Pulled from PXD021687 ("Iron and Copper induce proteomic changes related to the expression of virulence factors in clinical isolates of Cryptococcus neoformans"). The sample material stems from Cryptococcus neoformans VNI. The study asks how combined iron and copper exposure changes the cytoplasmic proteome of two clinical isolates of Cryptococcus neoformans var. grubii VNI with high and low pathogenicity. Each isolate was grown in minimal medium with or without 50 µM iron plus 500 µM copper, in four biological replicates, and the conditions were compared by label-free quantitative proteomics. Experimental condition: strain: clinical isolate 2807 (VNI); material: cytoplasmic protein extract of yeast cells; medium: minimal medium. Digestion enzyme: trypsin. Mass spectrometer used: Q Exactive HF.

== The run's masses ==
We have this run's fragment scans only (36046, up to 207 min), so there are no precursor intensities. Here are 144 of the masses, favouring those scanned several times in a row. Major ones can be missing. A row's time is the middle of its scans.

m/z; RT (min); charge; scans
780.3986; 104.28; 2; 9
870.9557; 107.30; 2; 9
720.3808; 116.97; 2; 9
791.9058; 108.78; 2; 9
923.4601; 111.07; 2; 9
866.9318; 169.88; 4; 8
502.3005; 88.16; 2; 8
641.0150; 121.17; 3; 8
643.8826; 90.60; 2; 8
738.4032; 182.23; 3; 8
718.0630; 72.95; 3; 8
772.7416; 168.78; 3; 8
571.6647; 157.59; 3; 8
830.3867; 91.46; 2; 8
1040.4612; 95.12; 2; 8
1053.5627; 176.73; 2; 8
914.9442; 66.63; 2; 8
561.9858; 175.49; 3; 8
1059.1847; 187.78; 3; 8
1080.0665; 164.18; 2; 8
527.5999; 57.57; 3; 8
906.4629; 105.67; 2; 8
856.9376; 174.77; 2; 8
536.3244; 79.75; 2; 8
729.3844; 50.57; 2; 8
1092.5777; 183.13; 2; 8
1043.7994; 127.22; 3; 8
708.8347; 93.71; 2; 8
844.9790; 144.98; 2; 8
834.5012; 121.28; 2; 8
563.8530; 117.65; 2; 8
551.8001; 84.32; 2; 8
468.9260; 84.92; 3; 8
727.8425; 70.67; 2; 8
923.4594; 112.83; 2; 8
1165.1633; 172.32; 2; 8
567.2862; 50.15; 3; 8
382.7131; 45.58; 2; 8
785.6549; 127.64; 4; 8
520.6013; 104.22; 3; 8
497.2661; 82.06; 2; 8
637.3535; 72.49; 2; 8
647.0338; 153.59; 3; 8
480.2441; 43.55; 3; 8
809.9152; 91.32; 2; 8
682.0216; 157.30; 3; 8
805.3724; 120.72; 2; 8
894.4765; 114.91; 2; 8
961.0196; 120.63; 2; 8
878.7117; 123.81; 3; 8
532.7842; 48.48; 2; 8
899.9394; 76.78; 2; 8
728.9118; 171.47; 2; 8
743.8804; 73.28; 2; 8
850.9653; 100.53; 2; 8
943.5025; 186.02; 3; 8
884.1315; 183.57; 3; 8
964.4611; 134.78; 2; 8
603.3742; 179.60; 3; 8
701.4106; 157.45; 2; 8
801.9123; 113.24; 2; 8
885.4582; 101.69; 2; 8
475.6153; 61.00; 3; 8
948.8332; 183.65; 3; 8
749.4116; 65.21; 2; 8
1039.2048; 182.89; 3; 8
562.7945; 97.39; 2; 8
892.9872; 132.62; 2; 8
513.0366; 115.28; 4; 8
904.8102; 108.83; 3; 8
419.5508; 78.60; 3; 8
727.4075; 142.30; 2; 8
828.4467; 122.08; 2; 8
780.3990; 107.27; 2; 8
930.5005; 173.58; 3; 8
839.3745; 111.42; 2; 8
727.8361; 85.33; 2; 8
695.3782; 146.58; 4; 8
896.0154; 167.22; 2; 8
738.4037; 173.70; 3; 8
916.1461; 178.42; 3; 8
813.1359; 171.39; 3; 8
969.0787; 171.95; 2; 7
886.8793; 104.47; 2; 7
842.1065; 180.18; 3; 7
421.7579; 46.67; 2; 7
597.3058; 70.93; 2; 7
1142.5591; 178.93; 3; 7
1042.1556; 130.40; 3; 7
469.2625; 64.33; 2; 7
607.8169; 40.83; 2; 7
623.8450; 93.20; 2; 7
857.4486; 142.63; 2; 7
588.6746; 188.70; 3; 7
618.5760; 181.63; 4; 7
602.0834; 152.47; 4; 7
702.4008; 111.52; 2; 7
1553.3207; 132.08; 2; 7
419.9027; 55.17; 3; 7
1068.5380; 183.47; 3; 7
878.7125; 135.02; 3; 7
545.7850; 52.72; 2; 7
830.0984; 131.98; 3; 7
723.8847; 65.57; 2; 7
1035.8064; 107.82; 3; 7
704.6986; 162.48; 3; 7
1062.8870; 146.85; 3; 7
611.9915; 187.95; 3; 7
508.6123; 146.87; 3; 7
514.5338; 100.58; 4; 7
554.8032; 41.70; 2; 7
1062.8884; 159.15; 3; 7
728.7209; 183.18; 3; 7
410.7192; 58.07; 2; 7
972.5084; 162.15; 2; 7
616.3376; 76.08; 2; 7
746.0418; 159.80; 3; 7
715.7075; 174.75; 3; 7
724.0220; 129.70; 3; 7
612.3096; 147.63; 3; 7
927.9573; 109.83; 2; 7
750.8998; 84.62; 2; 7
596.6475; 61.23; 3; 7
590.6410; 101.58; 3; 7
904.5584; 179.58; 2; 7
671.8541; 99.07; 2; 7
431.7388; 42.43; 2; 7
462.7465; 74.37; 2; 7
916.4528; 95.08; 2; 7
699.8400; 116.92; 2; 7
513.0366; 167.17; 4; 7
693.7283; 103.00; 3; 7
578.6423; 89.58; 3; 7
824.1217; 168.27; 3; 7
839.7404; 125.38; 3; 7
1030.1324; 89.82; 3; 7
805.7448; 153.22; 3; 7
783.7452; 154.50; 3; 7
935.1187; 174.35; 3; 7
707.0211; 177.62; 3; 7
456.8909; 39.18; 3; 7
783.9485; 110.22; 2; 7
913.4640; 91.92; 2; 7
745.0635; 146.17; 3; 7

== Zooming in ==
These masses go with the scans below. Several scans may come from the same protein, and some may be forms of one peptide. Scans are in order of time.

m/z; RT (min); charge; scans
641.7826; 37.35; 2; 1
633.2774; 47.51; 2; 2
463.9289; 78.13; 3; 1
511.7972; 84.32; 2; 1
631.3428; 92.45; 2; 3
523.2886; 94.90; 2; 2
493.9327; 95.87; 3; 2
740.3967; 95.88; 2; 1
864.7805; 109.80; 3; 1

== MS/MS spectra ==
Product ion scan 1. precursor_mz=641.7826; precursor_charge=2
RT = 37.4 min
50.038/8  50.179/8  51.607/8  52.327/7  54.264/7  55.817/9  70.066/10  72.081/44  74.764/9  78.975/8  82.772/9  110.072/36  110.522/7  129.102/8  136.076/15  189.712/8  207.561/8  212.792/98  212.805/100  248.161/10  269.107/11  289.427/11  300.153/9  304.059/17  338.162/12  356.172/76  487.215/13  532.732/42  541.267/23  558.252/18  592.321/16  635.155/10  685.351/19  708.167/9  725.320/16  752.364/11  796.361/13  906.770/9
Identified fragments: y(7) 725.32 | y(8) 796.36 | y(10)^2+ 532.73 | b(3) 356.17 | b(4) 487.22 | b(5) 558.25 | b(3)-H2O 338.16 | H immonium 110.07 | Y immonium 136.08
Match: AFHMAGESYGGR 90%

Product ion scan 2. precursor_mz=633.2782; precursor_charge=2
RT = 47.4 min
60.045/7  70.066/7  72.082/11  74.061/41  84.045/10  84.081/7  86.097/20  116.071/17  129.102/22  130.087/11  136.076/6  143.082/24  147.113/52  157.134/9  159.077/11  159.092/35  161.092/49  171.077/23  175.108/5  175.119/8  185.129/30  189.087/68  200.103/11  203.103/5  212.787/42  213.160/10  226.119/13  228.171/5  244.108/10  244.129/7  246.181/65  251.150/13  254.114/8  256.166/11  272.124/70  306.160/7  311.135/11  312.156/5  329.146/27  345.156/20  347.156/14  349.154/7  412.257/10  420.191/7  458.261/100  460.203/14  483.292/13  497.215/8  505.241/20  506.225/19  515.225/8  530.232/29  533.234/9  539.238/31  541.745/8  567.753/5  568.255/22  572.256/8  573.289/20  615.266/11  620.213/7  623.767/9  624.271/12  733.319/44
Identified fragments: y(1) 147.11 | y(2) 246.18 | y(4) 458.26 | y(5) 573.29 | y(6) 733.32 | y(7)^2+ 460.20 | y(9)^2+ 539.24 | b(2) 189.09 | b(4) 347.16 | b(5) 533.23 | y(1)-H2O 129.10 | y(1)-NH3 130.09 | y(2)-H2O 228.17 | y(9)-H2O^2+ 530.23 | b(2)-H2O 171.08 | b(3)-H2O 272.12 | b(4)-H2O 329.15 | b(5)-H2O 515.23 | a(1) 60.05 | a(2) 161.09 | a(5) 505.24 | precursor-H2O^2+ 624.27 | int TG 159.08 | int TT-CO 175.11 | int TT 203.10 | int GW 244.11 | int PDV 312.16 | int TGW 345.16 | P immonium 70.07 | V immonium 72.08 | T immonium 74.06 | K-NH3 immonium 84.08 | W immonium 159.09
Match: STTGWC(cam)DPDVK 99%

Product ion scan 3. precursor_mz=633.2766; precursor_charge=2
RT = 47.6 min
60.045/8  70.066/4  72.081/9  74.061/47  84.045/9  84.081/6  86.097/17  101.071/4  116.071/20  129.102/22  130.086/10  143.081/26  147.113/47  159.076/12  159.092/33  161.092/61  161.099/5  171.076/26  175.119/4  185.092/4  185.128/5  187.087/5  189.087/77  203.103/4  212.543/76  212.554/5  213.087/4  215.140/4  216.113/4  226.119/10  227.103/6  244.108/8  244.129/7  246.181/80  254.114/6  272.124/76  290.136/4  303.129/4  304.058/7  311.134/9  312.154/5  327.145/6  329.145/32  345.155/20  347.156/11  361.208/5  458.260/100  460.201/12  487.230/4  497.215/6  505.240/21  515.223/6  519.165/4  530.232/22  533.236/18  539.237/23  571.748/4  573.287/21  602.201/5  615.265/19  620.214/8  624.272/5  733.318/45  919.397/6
The same precursor as scan 2 and at about the same time. Shared peaks include scan 2's b(5), y(1), y(2), y(4), y(5), y(6), y(7)^2+ and y(9)^2+.
Identified fragments: y(1) 147.11 | y(2) 246.18 | y(3) 361.21 | y(4) 458.26 | y(5) 573.29 | y(6) 733.32 | y(7) 919.40 | y(7)^2+ 460.20 | y(9)^2+ 539.24 | b(2) 189.09 | b(3) 290.14 | b(4) 347.16 | b(5) 533.24 | y(1)-H2O 129.10 | y(1)-NH3 130.09 | y(9)-H2O^2+ 530.23 | b(2)-H2O 171.08 | b(3)-H2O 272.12 | b(4)-H2O 329.15 | b(5)-H2O 515.22 | a(1) 60.05 | a(2) 161.09 | a(5) 505.24 | precursor-H2O^2+ 624.27 | int TG 159.08 | int DP-CO 185.09 | int TT 203.10 | int DP 213.09 | int GW-CO 216.11 | int GW 244.11 | int PDV 312.15 | int TGW-H2O 327.15 | int TGW 345.16 | int GWC(cam)D 519.17 | P immonium 70.07 | V immonium 72.08 | T immonium 74.06 | K-NH3 immonium 84.08 | W immonium 159.09
Match: STTGWC(cam)DPDVK 99%

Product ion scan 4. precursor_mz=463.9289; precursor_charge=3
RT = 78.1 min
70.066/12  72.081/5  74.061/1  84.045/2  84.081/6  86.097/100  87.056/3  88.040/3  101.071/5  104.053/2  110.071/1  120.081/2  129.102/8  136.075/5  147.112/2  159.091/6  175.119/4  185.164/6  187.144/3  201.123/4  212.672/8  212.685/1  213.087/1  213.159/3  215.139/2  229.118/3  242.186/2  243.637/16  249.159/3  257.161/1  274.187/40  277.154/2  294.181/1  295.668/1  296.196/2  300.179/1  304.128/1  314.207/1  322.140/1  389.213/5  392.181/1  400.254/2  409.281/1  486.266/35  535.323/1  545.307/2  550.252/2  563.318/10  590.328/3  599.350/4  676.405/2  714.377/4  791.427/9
Identified fragments: y(1) 175.12 | y(2) 274.19 | y(3) 389.21 | y(4) 486.27 | y(4)^2+ 243.64 | y(5) 599.35 | y(5)^2+ 300.18 | y(6) 714.38 | b(2) 242.19 | b(4) 400.25 | b(5) 563.32 | b(6) 676.41 | b(7) 791.43 | y(2)-NH3 257.16 | b(5)-H2O 545.31 | a(5) 535.32 | int LD-CO 201.12 | int PD 213.09 | int LD 229.12 | int YL-CO 249.16 | int YL 277.15 | int GTY-H2O 304.13 | int GTY 322.14 | int YLD 392.18 | P immonium 70.07 | V immonium 72.08 | T immonium 74.06 | K-NH3 immonium 84.08 | L/I immonium 86.10 | D immonium 88.04 | Y immonium 136.08
Match: KIGTYLDLPDVR 99%

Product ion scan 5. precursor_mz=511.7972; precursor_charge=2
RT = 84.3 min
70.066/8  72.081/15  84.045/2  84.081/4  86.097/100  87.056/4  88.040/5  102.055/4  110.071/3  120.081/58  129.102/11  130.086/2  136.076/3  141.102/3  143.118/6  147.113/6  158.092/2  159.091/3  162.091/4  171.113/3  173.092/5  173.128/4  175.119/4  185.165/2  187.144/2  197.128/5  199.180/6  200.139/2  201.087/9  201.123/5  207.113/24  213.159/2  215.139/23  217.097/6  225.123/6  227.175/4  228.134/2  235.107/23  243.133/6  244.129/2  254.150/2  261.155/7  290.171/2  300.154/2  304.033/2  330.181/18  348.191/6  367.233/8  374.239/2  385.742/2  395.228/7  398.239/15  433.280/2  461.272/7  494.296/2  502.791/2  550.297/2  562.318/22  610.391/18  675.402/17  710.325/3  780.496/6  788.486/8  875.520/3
Identified fragments: y(1) 147.11 | y(2) 261.16 | y(3) 374.24 | y(6) 675.40 | y(7) 788.49 | y(8) 875.52 | b(2) 235.11 | b(3) 348.19 | b(4) 461.27 | b(5) 562.32 | y(1)-H2O 129.10 | y(1)-NH3 130.09 | y(2)-NH3 244.13 | y(7)-H2O^2+ 385.74 | b(2)-H2O 217.10 | b(3)-H2O 330.18 | a(2) 207.11 | a(4) 433.28 | precursor-H2O^2+ 502.79 | int SL-CO 173.13 | int LT-CO 187.14 | int LT-H2O 197.13 | int LL-CO 199.18 | int LN-CO 200.14 | int SL 201.12 | int LT 215.14 | int LL 227.18 | int LN 228.13 | K-NH3 immonium 84.08 | L/I immonium 86.10 | N immonium 87.06 | F immonium 120.08
Match: FSLLTSLNK 99%
Apparently also in the isolation window: ELGLVLPGPK (2+), giving b(2) 243.13 | b(3) 300.15 | y(4) 398.24 | y(6) 610.39 | y(8) 780.50

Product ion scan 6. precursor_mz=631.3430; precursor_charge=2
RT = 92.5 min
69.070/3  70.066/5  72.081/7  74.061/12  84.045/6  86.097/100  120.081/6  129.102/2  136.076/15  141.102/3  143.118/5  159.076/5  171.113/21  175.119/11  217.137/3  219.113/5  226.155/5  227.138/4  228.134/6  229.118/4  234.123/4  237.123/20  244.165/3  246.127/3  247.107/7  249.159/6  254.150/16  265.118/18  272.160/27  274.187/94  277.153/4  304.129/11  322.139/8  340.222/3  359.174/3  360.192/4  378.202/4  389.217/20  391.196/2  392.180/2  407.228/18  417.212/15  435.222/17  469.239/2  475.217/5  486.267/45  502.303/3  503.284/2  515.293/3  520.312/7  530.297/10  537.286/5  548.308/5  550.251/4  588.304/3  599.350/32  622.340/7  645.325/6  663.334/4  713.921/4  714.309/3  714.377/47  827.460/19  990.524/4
Against scan 4, this peptide measures about 128.09 Da lighter. Shared peaks include that scan's y(1), y(2), y(3), y(4), y(5) and y(6). Moved by the same mass: that scan's b(4) to 272.16 (b(3) here), b(5) to 435.22 (b(4) here), b(6) to 548.31 (b(5) here), b(7) to 663.33 (b(6) here).
Identified fragments: y(1) 175.12 | y(2) 274.19 | y(3) 389.22 | y(4) 486.27 | y(5) 599.35 | y(6) 714.38 | y(7) 827.46 | y(8) 990.52 | b(2) 171.11 | b(3) 272.16 | b(4) 435.22 | b(5) 548.31 | b(6) 663.33 | y(4)-NH3 469.24 | y(9)-H2O^2+ 537.29 | b(3)-H2O 254.15 | b(4)-H2O 417.21 | b(5)-H2O 530.30 | b(6)-H2O 645.33 | a(2) 143.12 | a(3) 244.17 | a(4) 407.23 | a(5) 520.31 | precursor-H2O^2+ 622.34 | int GT 159.08 | int LD 229.12 | int TY-CO 237.12 | int TY-H2O 247.11 | int YL-CO 249.16 | int TY 265.12 | int YL 277.15 | int GTY-H2O 304.13 | int GTY 322.14 | int TYL-H2O 360.19 | int TYL 378.20 | int YLD 392.18 | P immonium 70.07 | V immonium 72.08 | T immonium 74.06 | L/I immonium 86.10 | Y immonium 136.08
Match: IGTYLDLPDVR 99%

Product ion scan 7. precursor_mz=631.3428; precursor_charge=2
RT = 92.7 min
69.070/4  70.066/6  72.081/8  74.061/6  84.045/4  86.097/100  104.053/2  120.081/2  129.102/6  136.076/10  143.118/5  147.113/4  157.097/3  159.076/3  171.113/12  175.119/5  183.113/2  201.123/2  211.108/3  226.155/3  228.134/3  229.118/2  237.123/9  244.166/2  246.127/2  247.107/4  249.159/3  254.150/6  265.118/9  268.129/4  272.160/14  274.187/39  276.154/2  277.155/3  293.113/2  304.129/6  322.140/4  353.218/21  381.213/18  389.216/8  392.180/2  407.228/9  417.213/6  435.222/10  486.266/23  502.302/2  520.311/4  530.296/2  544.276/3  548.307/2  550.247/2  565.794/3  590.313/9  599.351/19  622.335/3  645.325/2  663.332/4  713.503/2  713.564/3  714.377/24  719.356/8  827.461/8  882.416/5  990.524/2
The same precursor as scan 6 and at about the same time. Recurring here: scan 6's y(1), y(2), y(3), y(4), y(5), y(6), y(7) and y(8).
Identified fragments: y(1) 175.12 | y(2) 274.19 | y(3) 389.22 | y(4) 486.27 | y(5) 599.35 | y(6) 714.38 | y(7) 827.46 | y(8) 990.52 | b(2) 171.11 | b(3) 272.16 | b(4) 435.22 | b(5) 548.31 | b(6) 663.33 | y(10)-H2O^2+ 565.79 | b(3)-H2O 254.15 | b(4)-H2O 417.21 | b(5)-H2O 530.30 | b(6)-H2O 645.33 | a(2) 143.12 | a(3) 244.17 | a(4) 407.23 | a(5) 520.31 | precursor-H2O^2+ 622.34 | int GT 159.08 | int LD-CO 201.12 | int LD 229.12 | int TY-CO 237.12 | int TY-H2O 247.11 | int YL-CO 249.16 | int TY 265.12 | int YL 277.16 | int GTY-H2O 304.13 | int GTY 322.14 | int YLD 392.18 | P immonium 70.07 | V immonium 72.08 | T immonium 74.06 | L/I immonium 86.10 | Y immonium 136.08
Match: IGTYLDLPDVR 99%

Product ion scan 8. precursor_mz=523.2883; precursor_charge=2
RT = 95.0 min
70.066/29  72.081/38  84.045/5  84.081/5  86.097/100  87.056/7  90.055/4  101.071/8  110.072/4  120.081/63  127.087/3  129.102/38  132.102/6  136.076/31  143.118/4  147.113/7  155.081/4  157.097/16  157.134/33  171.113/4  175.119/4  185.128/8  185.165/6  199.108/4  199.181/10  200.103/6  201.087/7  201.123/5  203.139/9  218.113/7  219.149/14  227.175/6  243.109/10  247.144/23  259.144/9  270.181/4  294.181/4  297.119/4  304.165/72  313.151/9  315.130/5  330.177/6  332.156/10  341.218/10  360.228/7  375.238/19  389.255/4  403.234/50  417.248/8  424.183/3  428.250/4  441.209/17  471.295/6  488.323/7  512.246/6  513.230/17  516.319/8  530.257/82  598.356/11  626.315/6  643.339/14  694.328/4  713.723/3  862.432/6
Identified fragments: no assignments
Match: no peptide assigned

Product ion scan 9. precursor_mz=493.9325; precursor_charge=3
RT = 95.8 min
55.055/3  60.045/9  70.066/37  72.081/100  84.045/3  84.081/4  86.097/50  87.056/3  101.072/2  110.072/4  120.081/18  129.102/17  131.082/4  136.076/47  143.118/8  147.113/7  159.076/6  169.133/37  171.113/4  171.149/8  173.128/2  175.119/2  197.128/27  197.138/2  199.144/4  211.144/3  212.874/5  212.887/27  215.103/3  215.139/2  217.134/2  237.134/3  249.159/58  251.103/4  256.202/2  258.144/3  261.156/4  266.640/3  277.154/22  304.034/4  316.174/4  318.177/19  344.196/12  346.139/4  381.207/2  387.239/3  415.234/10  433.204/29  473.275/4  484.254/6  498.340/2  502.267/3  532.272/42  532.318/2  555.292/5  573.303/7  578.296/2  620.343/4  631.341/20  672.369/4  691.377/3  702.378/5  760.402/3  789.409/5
Identified fragments: y(1) 147.11 | y(2) 261.16 | y(2)^2+ 131.08 | y(3) 318.18 | y(4) 433.20 | y(5) 532.27 | y(5)^2+ 266.64 | y(6) 631.34 | y(6)^2+ 316.17 | y(7) 702.38 | y(8) 789.41 | b(2) 277.15 | b(4) 473.28 | b(5) 620.34 | b(6) 691.38 | y(1)-H2O 129.10 | b(7)-H2O 760.40 | a(2) 249.16 | int AV-CO 143.12 | int AS 159.08 | int PV-CO 169.13 | int AV 171.11 | int VV-CO 171.15 | int PV 197.13 | int VV 199.14 | int LP 211.14 | int VD 215.10 | int SAV 258.14 | int PVF 344.20 | int PVFA 415.23 | int PVFAS 502.27 | int PVFASA 573.30 | S immonium 60.05 | P immonium 70.07 | V immonium 72.08 | K-NH3 immonium 84.08 | L/I immonium 86.10 | N immonium 87.06 | F immonium 120.08 | Y immonium 136.08
Match: YLPVFASAVVDGNK 99%

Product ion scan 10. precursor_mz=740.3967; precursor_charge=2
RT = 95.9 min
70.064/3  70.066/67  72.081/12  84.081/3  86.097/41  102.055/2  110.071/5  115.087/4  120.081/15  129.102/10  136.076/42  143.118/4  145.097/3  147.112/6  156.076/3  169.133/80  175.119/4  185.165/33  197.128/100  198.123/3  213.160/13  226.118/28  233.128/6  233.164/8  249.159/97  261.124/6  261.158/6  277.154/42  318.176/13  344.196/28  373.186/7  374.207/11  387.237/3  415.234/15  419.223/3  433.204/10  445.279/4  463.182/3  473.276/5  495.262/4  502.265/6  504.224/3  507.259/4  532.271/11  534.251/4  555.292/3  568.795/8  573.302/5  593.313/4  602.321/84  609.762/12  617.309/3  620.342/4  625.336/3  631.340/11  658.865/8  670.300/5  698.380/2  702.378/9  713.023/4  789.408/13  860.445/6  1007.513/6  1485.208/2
The same neutral mass as scan 9, in a different charge state and at about the same time. Recurring here: that scan's y(1), y(2), y(3), y(4), y(5), y(6), y(7) and y(8).
Identified fragments: y(1) 147.11 | y(2) 261.16 | y(3) 318.18 | y(4) 433.20 | y(5) 532.27 | y(6) 631.34 | y(7) 702.38 | y(8) 789.41 | y(9) 860.45 | y(10) 1007.51 | y(12)^2+ 602.32 | y(13)^2+ 658.87 | b(2) 277.15 | b(3) 374.21 | b(4) 473.28 | b(5) 620.34 | y(1)-H2O 129.10 | y(12)-H2O^2+ 593.31 | a(2) 249.16 | a(4) 445.28 | int PV-CO 169.13 | int PV 197.13 | int PVF 344.20 | int PVFA 415.23 | int PVFAS 502.27 | int PVFASA 573.30 | P immonium 70.07 | V immonium 72.08 | K-NH3 immonium 84.08 | L/I immonium 86.10 | F immonium 120.08 | Y immonium 136.08
Match: YLPVFASAVVDGNK 99%

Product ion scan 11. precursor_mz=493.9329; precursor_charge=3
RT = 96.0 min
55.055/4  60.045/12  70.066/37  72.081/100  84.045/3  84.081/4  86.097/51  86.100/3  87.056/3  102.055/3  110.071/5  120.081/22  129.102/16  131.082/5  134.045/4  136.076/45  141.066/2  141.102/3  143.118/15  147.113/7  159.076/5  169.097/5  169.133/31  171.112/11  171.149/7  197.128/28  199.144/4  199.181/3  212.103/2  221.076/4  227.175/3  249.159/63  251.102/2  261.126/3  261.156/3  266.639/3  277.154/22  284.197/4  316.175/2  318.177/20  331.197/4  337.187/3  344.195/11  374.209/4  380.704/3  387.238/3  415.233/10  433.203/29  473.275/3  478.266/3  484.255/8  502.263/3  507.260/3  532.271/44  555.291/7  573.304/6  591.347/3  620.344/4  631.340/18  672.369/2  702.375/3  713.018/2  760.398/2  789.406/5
The same precursor as scan 9 and at about the same time. Recurring here: scan 9's y(3), y(4), y(5), y(5)^2+, y(6), y(6)^2+, y(7) and y(8).
Identified fragments: y(1) 147.11 | y(2) 261.16 | y(2)^2+ 131.08 | y(3) 318.18 | y(4) 433.20 | y(5) 532.27 | y(5)^2+ 266.64 | y(6) 631.34 | y(6)^2+ 316.18 | y(7) 702.38 | y(8) 789.41 | b(2) 277.15 | b(3) 374.21 | b(4) 473.28 | b(5) 620.34 | y(1)-H2O 129.10 | b(7)-H2O 760.40 | a(2) 249.16 | int AS-H2O 141.07 | int AV-CO 143.12 | int AS 159.08 | int PV-CO 169.13 | int AV 171.11 | int VV-CO 171.15 | int PV 197.13 | int VV 199.14 | int PVF 344.20 | int PVFA 415.23 | int PVFAS 502.26 | int PVFASA 573.30 | S immonium 60.05 | P immonium 70.07 | V immonium 72.08 | K-NH3 immonium 84.08 | L/I immonium 86.10 | N immonium 87.06 | F immonium 120.08 | Y immonium 136.08
Match: YLPVFASAVVDGNK 99%

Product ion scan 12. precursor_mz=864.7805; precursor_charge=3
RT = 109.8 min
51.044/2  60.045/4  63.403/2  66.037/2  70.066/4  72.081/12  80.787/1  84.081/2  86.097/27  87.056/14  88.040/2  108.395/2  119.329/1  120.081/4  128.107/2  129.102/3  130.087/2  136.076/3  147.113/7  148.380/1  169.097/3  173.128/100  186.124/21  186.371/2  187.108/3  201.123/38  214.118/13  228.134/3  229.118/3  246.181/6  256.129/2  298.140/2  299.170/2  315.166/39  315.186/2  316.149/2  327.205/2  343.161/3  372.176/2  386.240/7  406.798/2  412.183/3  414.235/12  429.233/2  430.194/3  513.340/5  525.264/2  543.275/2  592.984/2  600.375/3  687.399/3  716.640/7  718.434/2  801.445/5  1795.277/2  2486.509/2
Identified fragments: no assignments
Match: unidentified

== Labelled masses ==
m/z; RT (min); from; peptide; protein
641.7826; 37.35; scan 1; AFHMAGESYGGR; Carboxypeptidase (J9W1U6)
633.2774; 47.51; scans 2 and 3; STTGWC(cam)DPDVK; Carboxypeptidase (J9W1U6)
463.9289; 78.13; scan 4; KIGTYLDLPDVR; Carboxypeptidase (J9W1U6)
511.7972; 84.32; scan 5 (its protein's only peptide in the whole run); FSLLTSLNK; Protein farnesyltransferase/geranylgeranyltransferase type-1 subunit alpha (J9VSJ6) (rests on one peptide)
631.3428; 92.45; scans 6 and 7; IGTYLDLPDVR; Carboxypeptidase (J9W1U6)
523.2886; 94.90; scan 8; unknown; -
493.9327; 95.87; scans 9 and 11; YLPVFASAVVDGNK; Carboxypeptidase (J9W1U6)
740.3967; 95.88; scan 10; YLPVFASAVVDGNK; Carboxypeptidase (J9W1U6)
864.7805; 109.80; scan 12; unknown; -

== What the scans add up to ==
- Scans 1, 2, 3, 4, 6, 7, 9, 10 and 11: 5 peptides of Carboxypeptidase (CNAG_01879, J9W1U6). These scans cover residues 87-97, 223-248 and 372-383 of its 520 residues.